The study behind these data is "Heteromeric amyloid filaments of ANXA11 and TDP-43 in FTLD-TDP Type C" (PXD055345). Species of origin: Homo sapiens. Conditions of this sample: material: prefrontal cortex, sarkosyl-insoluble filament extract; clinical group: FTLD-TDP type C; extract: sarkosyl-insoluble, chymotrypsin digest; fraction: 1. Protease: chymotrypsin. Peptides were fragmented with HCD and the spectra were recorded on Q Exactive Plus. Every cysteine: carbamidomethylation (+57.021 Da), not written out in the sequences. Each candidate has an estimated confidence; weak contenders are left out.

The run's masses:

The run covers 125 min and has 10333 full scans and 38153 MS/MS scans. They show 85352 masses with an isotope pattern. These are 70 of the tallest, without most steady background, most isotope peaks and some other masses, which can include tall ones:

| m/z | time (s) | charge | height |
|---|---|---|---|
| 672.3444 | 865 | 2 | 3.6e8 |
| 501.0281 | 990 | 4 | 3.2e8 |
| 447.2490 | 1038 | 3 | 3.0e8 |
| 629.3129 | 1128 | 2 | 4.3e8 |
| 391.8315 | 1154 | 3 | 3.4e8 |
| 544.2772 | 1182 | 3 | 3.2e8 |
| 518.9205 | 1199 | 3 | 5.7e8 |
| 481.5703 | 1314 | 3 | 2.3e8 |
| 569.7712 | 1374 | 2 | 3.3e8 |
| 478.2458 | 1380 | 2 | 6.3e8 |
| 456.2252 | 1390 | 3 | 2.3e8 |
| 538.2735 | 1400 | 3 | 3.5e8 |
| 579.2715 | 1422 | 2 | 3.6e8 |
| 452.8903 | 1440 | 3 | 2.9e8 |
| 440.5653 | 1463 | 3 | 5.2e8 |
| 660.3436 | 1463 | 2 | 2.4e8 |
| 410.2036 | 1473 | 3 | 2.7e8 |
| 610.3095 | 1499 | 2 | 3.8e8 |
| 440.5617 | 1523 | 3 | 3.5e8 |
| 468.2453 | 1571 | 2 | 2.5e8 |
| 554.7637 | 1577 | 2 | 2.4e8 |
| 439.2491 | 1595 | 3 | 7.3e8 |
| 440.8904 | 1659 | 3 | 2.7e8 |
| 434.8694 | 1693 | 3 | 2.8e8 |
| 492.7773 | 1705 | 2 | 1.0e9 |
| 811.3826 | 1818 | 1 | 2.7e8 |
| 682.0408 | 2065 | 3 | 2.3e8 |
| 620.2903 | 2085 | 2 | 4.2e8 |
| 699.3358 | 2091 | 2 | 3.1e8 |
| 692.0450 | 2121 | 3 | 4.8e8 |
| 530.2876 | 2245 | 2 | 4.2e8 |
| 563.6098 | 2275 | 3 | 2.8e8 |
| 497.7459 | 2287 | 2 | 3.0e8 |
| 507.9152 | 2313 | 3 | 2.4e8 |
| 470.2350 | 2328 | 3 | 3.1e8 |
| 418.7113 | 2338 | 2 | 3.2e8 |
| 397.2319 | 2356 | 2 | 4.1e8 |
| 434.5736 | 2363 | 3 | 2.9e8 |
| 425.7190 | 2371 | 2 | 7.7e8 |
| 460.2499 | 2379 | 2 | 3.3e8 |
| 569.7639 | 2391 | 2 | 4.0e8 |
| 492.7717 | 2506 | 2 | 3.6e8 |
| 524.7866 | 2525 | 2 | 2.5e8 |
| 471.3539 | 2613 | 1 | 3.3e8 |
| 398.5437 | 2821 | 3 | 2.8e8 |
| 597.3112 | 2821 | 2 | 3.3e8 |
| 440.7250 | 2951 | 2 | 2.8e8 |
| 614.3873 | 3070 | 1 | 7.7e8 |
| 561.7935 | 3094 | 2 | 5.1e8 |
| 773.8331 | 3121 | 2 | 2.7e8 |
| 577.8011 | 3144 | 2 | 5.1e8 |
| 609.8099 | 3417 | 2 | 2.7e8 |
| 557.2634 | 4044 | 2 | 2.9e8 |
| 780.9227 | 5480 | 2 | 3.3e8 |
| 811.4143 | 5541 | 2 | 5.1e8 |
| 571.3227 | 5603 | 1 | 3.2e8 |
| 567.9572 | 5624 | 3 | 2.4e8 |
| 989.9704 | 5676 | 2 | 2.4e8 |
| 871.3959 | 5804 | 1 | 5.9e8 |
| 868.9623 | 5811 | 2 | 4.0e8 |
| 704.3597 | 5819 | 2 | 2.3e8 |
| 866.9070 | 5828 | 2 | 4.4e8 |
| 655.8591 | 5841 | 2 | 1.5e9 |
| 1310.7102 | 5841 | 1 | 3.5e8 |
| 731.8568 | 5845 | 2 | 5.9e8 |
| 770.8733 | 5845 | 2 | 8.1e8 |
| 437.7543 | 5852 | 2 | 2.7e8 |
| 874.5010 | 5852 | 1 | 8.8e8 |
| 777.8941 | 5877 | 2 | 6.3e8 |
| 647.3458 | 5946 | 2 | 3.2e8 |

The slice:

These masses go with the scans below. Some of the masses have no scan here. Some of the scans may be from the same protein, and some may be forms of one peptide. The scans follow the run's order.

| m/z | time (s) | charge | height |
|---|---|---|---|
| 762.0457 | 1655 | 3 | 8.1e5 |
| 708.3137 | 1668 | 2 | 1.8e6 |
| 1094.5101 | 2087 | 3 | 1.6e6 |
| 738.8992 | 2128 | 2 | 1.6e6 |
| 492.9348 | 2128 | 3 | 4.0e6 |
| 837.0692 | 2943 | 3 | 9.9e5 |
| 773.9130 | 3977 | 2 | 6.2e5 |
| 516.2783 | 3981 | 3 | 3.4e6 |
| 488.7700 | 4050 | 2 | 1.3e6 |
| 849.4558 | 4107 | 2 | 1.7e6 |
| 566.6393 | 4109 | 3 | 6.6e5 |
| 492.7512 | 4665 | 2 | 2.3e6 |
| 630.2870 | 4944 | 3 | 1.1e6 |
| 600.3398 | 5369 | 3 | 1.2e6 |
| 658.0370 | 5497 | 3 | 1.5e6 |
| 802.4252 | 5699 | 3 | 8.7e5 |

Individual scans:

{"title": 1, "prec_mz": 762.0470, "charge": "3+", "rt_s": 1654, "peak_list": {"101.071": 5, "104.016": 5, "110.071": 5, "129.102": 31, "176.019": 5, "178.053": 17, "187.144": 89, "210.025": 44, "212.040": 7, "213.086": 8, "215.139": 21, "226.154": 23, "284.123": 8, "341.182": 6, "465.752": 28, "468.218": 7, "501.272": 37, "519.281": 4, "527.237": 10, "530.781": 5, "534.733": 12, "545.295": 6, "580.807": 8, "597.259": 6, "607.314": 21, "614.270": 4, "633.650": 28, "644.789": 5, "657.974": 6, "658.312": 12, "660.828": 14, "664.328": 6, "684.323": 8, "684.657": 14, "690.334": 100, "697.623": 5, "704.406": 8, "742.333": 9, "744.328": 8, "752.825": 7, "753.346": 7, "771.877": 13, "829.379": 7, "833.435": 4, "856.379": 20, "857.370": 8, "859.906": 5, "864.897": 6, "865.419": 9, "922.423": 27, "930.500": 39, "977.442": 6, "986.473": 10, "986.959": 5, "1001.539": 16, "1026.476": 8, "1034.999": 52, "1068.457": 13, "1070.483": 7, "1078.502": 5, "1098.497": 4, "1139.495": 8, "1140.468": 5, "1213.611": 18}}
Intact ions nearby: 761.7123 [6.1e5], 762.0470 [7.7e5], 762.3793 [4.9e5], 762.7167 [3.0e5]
Putative IDs:
1) TIPKDADSQNPDAPEGKRSSGL at M+1 (0.99)
Protein: Coatomer subunit alpha (COPA, P53621)
What each peak is: 519.28 is y5, 704.41 is y7, 833.44 is y8, 930.50 is y9, 465.75 is y9++, 1001.54 is y10, 501.27 is y10++, 1213.61 is y12, 607.31 is y12++, 664.33 is y13++, 771.88 is y15++, 829.38 is y16++, 864.90 is y17++, 922.42 is y18++, 986.47 is y19++, 1035.00 is y20++, 690.33 is y20+++, 215.14 is b2, 1026.48 is y20-NH3++, 527.24 is b10-NH3++, 187.14 is a2, 213.09 is internal PD, 226.15 is internal PK, 284.12 is internal PDA, 341.18 is internal PKD, 101.07 is imm(Q)

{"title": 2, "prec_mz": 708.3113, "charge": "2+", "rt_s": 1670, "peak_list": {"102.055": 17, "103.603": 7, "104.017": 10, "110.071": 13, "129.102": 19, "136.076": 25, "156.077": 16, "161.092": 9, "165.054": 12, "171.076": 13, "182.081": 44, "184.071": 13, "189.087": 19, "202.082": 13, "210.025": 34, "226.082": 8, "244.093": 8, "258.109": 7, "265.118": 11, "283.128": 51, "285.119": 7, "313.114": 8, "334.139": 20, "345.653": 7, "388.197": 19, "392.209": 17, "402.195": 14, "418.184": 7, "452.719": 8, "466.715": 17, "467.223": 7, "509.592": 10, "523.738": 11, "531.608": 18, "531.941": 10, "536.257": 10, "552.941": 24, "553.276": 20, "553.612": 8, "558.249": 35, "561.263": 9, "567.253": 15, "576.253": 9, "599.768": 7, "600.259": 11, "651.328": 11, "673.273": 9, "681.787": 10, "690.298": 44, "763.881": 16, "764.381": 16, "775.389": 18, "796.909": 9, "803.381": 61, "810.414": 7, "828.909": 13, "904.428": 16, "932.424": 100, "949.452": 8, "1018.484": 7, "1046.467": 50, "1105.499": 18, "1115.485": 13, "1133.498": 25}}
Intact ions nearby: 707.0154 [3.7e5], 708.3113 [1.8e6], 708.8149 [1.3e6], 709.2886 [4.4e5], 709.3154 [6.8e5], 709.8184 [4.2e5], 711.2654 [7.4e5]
Putative IDs:
1) CTRASNLENSTY (0.99)
Protein: Coatomer subunit alpha (COPA, P53621)
What each peak is: 182.08 is y1, 283.13 is y2, 418.18 is b3, 576.25 is b5, 690.30 is b6, 345.65 is b6++, 803.38 is b7, 402.20 is b7++, 932.42 is b8, 466.72 is b8++, 1046.47 is b9, 523.74 is b9++, 1133.50 is b10, 567.25 is b10++, 265.12 is y2-H2O, 558.25 is b5-H2O, 673.27 is b6-NH3, 1115.49 is b10-H2O, 775.39 is a7, 904.43 is a8, 1105.50 is a10, 161.09 is internal ST-CO, 171.08 is internal ST-H2O, 184.07 is internal SN-H2O, 189.09 is internal ST, 202.08 is internal SN, 226.08 is internal EN-H2O, 244.09 is internal EN, 102.06 is imm(E), 136.08 is imm(Y)

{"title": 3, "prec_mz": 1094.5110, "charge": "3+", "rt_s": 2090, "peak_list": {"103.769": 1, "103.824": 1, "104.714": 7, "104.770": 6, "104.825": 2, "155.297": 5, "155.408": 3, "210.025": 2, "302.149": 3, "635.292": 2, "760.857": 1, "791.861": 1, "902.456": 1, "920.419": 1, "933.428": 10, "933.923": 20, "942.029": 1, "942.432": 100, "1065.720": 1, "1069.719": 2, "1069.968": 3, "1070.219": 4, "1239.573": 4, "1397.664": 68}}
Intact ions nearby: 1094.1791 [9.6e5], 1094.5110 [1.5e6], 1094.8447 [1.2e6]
Putative IDs: unknown

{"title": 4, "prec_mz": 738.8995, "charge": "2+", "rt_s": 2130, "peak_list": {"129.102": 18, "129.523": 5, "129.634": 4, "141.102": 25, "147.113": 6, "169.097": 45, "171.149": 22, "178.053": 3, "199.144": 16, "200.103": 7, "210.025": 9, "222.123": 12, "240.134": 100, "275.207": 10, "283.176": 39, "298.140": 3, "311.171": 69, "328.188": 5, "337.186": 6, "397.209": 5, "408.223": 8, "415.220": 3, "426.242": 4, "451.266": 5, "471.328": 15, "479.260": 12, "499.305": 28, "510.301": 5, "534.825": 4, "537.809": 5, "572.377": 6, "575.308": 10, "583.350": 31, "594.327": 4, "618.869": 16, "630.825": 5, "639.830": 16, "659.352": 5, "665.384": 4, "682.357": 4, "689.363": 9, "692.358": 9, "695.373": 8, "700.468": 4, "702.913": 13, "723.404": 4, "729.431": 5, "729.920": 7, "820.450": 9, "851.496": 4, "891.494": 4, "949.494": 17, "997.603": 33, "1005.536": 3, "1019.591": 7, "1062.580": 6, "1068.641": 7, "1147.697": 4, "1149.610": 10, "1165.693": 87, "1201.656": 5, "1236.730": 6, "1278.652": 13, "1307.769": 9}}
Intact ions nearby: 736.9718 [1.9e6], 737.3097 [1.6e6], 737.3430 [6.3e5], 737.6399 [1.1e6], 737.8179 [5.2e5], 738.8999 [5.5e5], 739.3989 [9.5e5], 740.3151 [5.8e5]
Putative IDs:
1) VVESIEKSRESTL (0.99)
Protein: Rho GTPase-activating protein 35 (ARHGAP35, Q9NRY4)
What each peak is: 692.36 is y6, 820.45 is y7, 949.49 is y8, 1062.58 is y9, 1149.61 is y10, 575.31 is y10++, 1278.65 is y11, 639.83 is y11++, 689.36 is y12++, 199.14 is b2, 328.19 is b3, 415.22 is b4, 630.83 is y11-H2O++, 397.21 is b4-H2O, 171.15 is a2

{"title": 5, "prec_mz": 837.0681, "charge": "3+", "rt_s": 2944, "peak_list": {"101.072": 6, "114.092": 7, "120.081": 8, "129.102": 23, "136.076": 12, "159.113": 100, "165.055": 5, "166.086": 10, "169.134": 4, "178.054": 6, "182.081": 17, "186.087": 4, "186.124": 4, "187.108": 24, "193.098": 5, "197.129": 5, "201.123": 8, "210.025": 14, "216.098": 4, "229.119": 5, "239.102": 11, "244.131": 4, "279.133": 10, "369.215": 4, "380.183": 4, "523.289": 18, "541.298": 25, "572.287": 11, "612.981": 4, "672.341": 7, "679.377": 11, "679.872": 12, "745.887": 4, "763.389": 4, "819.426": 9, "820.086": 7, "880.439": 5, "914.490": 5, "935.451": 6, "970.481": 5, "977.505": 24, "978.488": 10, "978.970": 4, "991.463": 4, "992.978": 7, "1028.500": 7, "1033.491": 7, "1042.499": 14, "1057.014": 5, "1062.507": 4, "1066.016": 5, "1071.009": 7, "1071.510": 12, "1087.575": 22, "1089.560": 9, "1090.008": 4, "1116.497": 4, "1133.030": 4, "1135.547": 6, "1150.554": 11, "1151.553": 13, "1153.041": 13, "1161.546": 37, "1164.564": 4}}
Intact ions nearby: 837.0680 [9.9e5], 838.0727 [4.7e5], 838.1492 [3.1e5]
Putative IDs:
1) SVGSDDELGPIRKKEEDQASQGY at M+1 (0.60)
2) other (0.40)
Protein: Rho GTPase-activating protein 35 (ARHGAP35, Q9NRY4), if the peptide is right
What each peak is: 182.08 is y1, 239.10 is y2, 1133.03 is y20++, 1161.55 is y21++, 187.11 is b2, 244.13 is b3, 1071.51 is b20++, 1135.55 is b21++, 1153.04 is y21-NH3++, 1062.51 is b20-H2O++, 159.11 is a2, 101.07 is imm(Q), 136.08 is imm(Y)

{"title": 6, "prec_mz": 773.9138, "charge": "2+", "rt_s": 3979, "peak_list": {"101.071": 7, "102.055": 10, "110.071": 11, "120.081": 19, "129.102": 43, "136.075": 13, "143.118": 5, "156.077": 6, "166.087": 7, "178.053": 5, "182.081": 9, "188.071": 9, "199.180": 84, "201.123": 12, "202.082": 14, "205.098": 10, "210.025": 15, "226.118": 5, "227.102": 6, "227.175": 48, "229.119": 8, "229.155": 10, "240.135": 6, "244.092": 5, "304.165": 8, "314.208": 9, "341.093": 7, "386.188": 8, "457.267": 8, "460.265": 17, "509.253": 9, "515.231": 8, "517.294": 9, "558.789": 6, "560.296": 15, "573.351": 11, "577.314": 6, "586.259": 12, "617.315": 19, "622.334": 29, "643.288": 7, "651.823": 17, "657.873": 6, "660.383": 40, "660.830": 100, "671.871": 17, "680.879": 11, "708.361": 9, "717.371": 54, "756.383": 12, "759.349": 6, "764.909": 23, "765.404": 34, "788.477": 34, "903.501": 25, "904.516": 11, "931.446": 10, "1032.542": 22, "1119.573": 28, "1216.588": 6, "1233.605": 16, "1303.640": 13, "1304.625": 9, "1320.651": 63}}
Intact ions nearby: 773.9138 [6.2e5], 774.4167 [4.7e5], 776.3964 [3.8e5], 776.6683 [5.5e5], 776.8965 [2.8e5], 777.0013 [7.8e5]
Putative IDs:
1) ILSNSEDKSIRVW (0.99)
Protein: Coatomer subunit alpha (COPA, P53621)
What each peak is: 205.10 is y1, 304.17 is y2, 460.27 is y3, 573.35 is y4, 660.38 is y5, 788.48 is y6, 903.50 is y7, 1032.54 is y8, 1119.57 is y9, 560.30 is y9++, 1233.61 is y10, 617.32 is y10++, 1320.65 is y11, 660.83 is y11++, 717.37 is y12++, 227.18 is b2, 314.21 is b3, 759.35 is b7, 622.33 is b11++, 671.87 is b12++, 1216.59 is y10-NH3, 1303.64 is y11-NH3, 651.82 is y11-H2O++, 708.36 is y12-H2O++, 199.18 is a2, 764.91 is p-H2O++, 765.40 is p-NH3++, 201.12 is internal LS, 202.08 is internal SN, 102.06 is imm(E)

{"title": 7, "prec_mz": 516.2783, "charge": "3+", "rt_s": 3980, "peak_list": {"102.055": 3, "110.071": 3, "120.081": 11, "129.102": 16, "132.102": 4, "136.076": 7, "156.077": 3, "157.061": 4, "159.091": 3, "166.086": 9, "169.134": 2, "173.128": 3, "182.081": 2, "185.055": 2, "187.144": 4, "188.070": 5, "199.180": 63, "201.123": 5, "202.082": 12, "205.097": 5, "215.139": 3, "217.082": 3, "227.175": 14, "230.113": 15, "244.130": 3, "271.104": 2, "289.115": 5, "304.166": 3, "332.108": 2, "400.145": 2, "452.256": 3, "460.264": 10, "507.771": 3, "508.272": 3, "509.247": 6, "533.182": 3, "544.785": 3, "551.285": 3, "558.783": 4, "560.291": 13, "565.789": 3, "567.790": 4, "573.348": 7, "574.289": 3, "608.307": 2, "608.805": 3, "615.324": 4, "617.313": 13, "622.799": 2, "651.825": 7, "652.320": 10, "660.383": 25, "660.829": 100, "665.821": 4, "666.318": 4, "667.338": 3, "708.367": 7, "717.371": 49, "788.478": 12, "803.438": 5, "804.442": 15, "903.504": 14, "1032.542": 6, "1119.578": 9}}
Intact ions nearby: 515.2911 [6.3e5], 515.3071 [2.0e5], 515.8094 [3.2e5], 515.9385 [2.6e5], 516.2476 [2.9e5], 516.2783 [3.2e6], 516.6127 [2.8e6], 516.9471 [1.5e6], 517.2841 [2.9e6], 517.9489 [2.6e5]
Same neutral mass as scan 6, in a different charge state and at about the same time. Recurring here: scan 6's y6, y7, y8, y9, y9++, y10++, y11++ and y12++.
Putative IDs:
1) ILSNSEDKSIRVW (0.99)
Protein: Coatomer subunit alpha (COPA, P53621)
What each peak is: 205.10 is y1, 304.17 is y2, 460.26 is y3, 573.35 is y4, 660.38 is y5, 788.48 is y6, 903.50 is y7, 452.26 is y7++, 1032.54 is y8, 1119.58 is y9, 560.29 is y9++, 617.31 is y10++, 660.83 is y11++, 717.37 is y12++, 227.18 is b2, 507.77 is y8-H2O++, 551.29 is y9-H2O++, 608.31 is y10-H2O++, 608.81 is y10-NH3++, 651.83 is y11-H2O++, 652.32 is y11-NH3++, 708.37 is y12-H2O++, 199.18 is a2, 173.13 is internal LS-CO, 201.12 is internal LS, 202.08 is internal SN, 217.08 is internal SE, 244.13 is internal DK, 271.10 is internal SNS-H2O, 289.12 is internal SNS, 332.11 is internal SED, 102.06 is imm(E), 159.09 is imm(W), 508.27 is y8-H2O++ iso1

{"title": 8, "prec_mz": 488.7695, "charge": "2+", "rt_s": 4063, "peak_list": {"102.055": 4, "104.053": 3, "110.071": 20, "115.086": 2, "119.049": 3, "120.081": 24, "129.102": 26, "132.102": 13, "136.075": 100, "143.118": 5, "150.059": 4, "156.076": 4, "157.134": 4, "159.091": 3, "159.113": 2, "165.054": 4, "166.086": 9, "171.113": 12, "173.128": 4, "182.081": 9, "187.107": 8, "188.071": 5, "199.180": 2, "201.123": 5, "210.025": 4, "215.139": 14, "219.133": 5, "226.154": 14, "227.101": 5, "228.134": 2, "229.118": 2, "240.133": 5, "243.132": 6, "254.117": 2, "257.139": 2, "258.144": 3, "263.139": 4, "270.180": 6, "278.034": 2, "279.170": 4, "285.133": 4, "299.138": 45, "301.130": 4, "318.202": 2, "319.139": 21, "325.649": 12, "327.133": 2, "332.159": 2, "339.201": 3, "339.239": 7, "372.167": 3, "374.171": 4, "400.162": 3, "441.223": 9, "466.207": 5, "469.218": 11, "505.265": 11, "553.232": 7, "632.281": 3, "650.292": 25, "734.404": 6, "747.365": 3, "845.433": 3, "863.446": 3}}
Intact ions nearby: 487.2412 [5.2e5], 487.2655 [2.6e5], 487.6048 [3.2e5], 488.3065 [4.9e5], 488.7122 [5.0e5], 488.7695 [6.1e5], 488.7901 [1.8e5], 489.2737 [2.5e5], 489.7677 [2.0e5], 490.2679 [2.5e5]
Putative IDs:
1) LETKPEFL (0.80)
2) other (0.20)
Protein: Rho GTPase-activating protein 35 (ARHGAP35, Q9NRY4), if the peptide is right
What each peak is: 132.10 is y1, 279.17 is y2, 505.27 is y4, 734.40 is y6, 863.45 is y7, 243.13 is b2, 845.43 is b7, 215.14 is a2, 102.06 is imm(E), 120.08 is imm(F)

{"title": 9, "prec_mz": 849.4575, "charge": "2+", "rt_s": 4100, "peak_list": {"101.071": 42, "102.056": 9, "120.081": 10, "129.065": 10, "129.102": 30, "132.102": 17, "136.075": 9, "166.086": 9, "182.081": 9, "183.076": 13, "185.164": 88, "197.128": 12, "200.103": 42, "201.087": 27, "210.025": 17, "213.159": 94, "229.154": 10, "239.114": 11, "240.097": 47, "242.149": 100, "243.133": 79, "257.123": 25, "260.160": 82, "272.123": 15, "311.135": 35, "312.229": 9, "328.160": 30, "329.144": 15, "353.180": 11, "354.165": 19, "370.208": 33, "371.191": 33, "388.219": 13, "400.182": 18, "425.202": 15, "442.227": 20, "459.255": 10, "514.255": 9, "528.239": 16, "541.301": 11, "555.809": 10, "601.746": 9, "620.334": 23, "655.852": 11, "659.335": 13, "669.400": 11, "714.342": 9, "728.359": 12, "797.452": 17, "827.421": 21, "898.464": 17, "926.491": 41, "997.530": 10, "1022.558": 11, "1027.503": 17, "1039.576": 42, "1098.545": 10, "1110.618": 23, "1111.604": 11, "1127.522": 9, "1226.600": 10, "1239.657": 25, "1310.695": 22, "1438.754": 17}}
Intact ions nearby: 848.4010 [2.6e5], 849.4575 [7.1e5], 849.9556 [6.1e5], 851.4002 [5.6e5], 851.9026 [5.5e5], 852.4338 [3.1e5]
Putative IDs:
1) LVVDNKQEIAEAQQL (0.99)
Protein: Coatomer subunit alpha (COPA, P53621)
What each peak is: 132.10 is y1, 260.16 is y2, 388.22 is y3, 459.26 is y4, 659.34 is y6, 213.16 is b2, 312.23 is b3, 541.30 is b5, 669.40 is b6, 797.45 is b7, 926.49 is b8, 1039.58 is b9, 1110.62 is b10, 555.81 is b10++, 1239.66 is b11, 620.33 is b11++, 1310.70 is b12, 655.85 is b12++, 1438.75 is b13, 242.15 is y2-H2O, 243.13 is y2-NH3, 370.21 is y3-H2O, 371.19 is y3-NH3, 442.23 is y4-NH3, 1022.56 is b9-NH3, 185.16 is a2, 183.08 is internal AE-H2O, 200.10 is internal AQ, 201.09 is internal AE, 257.12 is internal QQ, 272.12 is internal AEA, 328.16 is internal AQQ, 329.14 is internal VDN, 400.18 is internal AEAQ, 101.07 is imm(Q), 102.06 is imm(E)

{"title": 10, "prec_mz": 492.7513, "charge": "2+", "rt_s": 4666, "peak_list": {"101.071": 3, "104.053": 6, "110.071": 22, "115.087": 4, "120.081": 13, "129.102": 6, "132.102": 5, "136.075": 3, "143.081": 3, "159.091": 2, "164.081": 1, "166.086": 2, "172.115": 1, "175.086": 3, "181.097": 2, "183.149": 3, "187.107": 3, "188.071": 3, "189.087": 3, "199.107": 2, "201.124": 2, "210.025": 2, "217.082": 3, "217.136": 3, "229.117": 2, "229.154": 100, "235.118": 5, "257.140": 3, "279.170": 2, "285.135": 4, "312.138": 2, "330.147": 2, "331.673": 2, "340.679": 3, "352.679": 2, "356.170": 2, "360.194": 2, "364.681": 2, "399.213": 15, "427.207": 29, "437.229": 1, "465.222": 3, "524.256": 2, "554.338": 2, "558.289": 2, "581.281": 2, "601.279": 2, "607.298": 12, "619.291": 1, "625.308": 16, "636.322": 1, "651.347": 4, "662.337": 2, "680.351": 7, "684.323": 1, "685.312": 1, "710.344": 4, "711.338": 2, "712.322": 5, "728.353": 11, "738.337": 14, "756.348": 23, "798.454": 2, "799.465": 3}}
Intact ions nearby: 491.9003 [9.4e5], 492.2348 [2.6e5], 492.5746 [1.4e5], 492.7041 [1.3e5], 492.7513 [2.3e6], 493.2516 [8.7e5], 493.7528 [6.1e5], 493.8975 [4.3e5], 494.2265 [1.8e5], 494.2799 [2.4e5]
Putative IDs:
1) AAFHPTMPL (0.99)
Protein: Coatomer subunit alpha (COPA, P53621)
What each peak is: 132.10 is y1, 229.15 is y2, 360.19 is y3, 558.29 is y5, 143.08 is b2, 427.21 is b4, 524.26 is b5, 625.31 is b6, 756.35 is b7, 607.30 is b6-H2O, 738.34 is b7-H2O, 115.09 is a2, 399.21 is a4, 728.35 is a7, 181.10 is internal PT-H2O, 199.11 is internal PT, 235.12 is internal HP, 257.14 is internal FH-CO, 285.14 is internal FH, 312.14 is internal PTM-H2O, 330.15 is internal PTM, 356.17 is internal AFH, 104.05 is imm(M), 110.07 is imm(H), 120.08 is imm(F)

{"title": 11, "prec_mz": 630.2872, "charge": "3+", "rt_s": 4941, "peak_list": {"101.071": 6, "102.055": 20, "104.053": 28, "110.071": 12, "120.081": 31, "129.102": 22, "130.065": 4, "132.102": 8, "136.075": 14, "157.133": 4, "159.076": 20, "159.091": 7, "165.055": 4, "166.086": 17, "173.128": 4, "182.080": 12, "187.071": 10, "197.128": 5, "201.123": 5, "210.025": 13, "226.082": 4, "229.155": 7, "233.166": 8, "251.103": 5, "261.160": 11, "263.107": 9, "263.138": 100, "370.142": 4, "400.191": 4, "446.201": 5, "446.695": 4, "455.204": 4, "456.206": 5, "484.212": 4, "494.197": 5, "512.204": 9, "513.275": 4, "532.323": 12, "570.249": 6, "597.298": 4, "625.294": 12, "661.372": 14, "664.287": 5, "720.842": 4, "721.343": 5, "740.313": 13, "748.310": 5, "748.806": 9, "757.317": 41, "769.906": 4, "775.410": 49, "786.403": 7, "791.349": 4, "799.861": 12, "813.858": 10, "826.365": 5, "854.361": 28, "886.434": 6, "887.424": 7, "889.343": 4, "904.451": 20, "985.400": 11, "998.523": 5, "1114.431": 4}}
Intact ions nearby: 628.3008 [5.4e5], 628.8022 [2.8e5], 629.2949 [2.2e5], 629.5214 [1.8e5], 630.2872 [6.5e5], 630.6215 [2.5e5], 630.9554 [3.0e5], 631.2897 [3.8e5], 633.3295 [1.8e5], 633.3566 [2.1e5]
Putative IDs:
1) DATSHIDNMENERIPF (0.99)
Protein: Rho GTPase-activating protein 35 (ARHGAP35, Q9NRY4)
What each peak is: 166.09 is y1, 263.14 is y2, 532.32 is y4, 661.37 is y5, 775.41 is y6, 904.45 is y7, 887.42 is y15++, 187.07 is b2, 512.20 is b5, 625.29 is b6, 740.31 is b7, 854.36 is b8, 985.40 is b9, 1114.43 is b10, 757.32 is b13++, 813.86 is b14++, 886.43 is y7-H2O, 494.20 is b5-H2O, 748.31 is b13-H2O++, 748.81 is b13-NH3++, 159.08 is a2, 484.21 is a5, 597.30 is a6, 826.37 is a8, 400.19 is internal NER, 513.28 is internal NERI, 102.06 is imm(E), 104.05 is imm(M), 110.07 is imm(H), 120.08 is imm(F)

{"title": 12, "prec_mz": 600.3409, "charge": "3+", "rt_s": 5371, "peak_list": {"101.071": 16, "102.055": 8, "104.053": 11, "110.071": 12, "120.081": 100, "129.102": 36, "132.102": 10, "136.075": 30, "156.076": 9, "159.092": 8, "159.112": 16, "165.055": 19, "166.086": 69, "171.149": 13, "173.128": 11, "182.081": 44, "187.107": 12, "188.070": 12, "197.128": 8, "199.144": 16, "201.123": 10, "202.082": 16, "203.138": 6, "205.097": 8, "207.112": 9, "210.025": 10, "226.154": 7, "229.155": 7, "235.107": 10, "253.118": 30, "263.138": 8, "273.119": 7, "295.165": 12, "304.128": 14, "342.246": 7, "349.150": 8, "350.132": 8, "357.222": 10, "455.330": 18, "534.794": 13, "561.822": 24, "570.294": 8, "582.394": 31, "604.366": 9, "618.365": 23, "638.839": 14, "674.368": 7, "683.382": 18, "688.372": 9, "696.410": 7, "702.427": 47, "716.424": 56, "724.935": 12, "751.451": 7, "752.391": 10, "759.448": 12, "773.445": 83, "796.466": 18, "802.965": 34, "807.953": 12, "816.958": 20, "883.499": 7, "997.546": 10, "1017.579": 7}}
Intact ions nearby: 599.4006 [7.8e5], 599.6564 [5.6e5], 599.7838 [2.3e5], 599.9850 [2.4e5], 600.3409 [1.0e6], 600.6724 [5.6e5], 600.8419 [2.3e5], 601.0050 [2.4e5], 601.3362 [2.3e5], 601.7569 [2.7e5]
Putative IDs:
1) SLRPIEGNVRLPVNSF at M+1 (0.99)
Protein: Rho GTPase-activating protein 35 (ARHGAP35, Q9NRY4)
What each peak is: 166.09 is y1, 253.12 is y2, 201.12 is b2, 357.22 is b3, 561.82 is b10++, 618.37 is b11++, 716.42 is b13++, 773.45 is b14++, 816.96 is b15++, 235.11 is y2-H2O, 349.15 is y3-H2O, 350.13 is y3-NH3, 807.95 is b15-H2O++, 173.13 is a2, 197.13 is internal PV, 202.08 is internal NS, 102.06 is imm(E), 120.08 is imm(F)

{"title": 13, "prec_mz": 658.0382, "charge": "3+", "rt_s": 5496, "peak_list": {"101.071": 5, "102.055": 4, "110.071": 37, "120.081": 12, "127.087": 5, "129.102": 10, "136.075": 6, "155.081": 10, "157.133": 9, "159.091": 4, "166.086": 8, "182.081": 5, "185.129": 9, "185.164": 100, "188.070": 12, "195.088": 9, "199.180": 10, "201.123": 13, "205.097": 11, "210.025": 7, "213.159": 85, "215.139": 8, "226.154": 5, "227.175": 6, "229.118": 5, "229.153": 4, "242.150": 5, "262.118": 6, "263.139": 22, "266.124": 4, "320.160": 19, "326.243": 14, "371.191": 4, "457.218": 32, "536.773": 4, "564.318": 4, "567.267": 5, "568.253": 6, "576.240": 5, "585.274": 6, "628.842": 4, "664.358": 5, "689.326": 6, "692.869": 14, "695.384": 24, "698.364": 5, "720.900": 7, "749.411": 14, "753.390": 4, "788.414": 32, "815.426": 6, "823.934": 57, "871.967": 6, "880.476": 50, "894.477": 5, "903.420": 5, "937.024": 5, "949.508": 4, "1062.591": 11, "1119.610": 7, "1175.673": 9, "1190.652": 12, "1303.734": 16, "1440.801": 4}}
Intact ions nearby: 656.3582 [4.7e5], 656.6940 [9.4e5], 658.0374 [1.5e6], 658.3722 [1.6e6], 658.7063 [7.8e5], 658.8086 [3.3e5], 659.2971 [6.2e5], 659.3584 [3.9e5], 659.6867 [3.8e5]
Putative IDs:
1) VLIAGEPLREPVIQHGPF (0.99)
Protein: Pirin (PIR, O00625)
What each peak is: 166.09 is y1, 263.14 is y2, 320.16 is y3, 457.22 is y4, 585.27 is y5, 698.36 is y6, 894.48 is y8, 695.38 is y12++, 788.41 is y14++, 823.93 is y15++, 880.48 is y16++, 937.02 is y17++, 213.16 is b2, 326.24 is b3, 1175.67 is b11, 568.25 is y5-NH3, 815.43 is y15-NH3++, 871.97 is y16-NH3++, 185.16 is a2, 127.09 is internal GP-CO, 155.08 is internal GP, 157.13 is internal IA-CO, 185.13 is internal IA, 195.09 is internal HG, 199.18 is internal LI-CO, 227.18 is internal LI, 242.15 is internal IQ, 266.12 is internal QH, 371.19 is internal IAGE, 101.07 is imm(Q), 102.06 is imm(E), 110.07 is imm(H), 120.08 is imm(F)

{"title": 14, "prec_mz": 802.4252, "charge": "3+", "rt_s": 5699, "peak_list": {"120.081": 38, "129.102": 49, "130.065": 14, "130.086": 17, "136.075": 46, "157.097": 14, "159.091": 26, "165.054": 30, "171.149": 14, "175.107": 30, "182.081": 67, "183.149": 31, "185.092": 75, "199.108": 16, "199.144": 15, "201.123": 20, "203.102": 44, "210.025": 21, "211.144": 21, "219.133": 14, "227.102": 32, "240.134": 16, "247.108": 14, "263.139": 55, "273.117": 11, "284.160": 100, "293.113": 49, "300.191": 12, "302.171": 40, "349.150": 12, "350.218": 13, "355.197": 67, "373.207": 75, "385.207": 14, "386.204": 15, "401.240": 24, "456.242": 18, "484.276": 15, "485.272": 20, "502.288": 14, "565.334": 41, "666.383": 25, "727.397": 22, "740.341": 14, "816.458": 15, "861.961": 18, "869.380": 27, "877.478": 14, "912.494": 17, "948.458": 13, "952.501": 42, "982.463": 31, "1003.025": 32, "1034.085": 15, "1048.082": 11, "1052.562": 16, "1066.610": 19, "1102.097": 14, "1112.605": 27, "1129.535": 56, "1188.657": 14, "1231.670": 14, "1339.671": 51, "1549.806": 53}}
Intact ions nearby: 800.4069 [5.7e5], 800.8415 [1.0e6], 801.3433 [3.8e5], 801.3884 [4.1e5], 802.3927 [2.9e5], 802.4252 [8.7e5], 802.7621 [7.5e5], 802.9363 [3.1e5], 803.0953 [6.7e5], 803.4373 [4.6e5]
Putative IDs:
1) TTVVTPEKPIPIFIERCIEY (0.90)
Protein: Rho GTPase-activating protein 35 (ARHGAP35, Q9NRY4)
What each peak is: 182.08 is y1, 740.34 is y5, 869.38 is y6, 982.46 is y7, 1129.54 is y8, 1339.67 is y10, 1549.81 is y12, 952.50 is y15++, 1003.03 is y16++, 1052.56 is y17++, 1102.10 is y18++, 203.10 is b2, 302.17 is b3, 401.24 is b4, 502.29 is b5, 1066.61 is b10, 1048.08 is b18++, 1112.61 is b19++, 293.11 is y2-H2O, 185.09 is b2-H2O, 284.16 is b3-H2O, 484.28 is b5-H2O, 175.11 is a2, 171.15 is internal VV-CO, 183.15 is internal PI-CO, 199.11 is internal TP, 199.14 is internal VV, 201.12 is internal TV, 211.14 is internal PI, 227.10 is internal PE, 300.19 is internal TVV, 355.20 is internal PEK, 456.24 is internal TPEK, 565.33 is internal PEKPI, 120.08 is imm(F), 136.08 is imm(Y)

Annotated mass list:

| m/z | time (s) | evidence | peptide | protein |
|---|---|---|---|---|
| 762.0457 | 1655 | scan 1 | TIPKDADSQNPDAPEGKRSSGL at M+1 | COPA |
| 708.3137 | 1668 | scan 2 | CTRASNLENSTY | COPA |
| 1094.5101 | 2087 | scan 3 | unassigned | - |
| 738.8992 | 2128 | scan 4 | VVESIEKSRESTL | ARHGAP35 |
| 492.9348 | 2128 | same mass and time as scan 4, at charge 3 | VVESIEKSRESTL | ARHGAP35 |
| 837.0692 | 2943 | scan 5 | SVGSDDELGPIRKKEEDQASQGY at M+1 (uncertain) | ARHGAP35, if the peptide is right |
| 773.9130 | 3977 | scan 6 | ILSNSEDKSIRVW | COPA |
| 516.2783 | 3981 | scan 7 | ILSNSEDKSIRVW | COPA |
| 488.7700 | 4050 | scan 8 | LETKPEFL (uncertain) | ARHGAP35, if the peptide is right |
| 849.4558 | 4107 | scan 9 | LVVDNKQEIAEAQQL | COPA |
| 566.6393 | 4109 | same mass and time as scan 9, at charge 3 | LVVDNKQEIAEAQQL | COPA |
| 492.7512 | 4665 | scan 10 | AAFHPTMPL | COPA |
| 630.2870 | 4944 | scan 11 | DATSHIDNMENERIPF | ARHGAP35 |
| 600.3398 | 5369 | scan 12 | SLRPIEGNVRLPVNSF at M+1 | ARHGAP35 |
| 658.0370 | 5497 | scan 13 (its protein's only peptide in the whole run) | VLIAGEPLREPVIQHGPF | PIR (rests on one peptide) |
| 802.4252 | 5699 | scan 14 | TTVVTPEKPIPIFIERCIEY | ARHGAP35 |

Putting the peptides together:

- Scans 1, 2, 6, 7, 9 and 10: 5 peptides of Coatomer subunit alpha (COPA, P53621). These scans cover residues 211-219, 264-276, 380-391, 395-416 and 1039-1053 of its 1224 residues.
- Scans 4, 11, 12 and 14: 4 peptides of Rho GTPase-activating protein 35 (ARHGAP35, Q9NRY4). These scans cover residues 389-404, 636-651, 674-686 and 1252-1271 of its 1499 residues. Scans 5 and 8 may belong here too.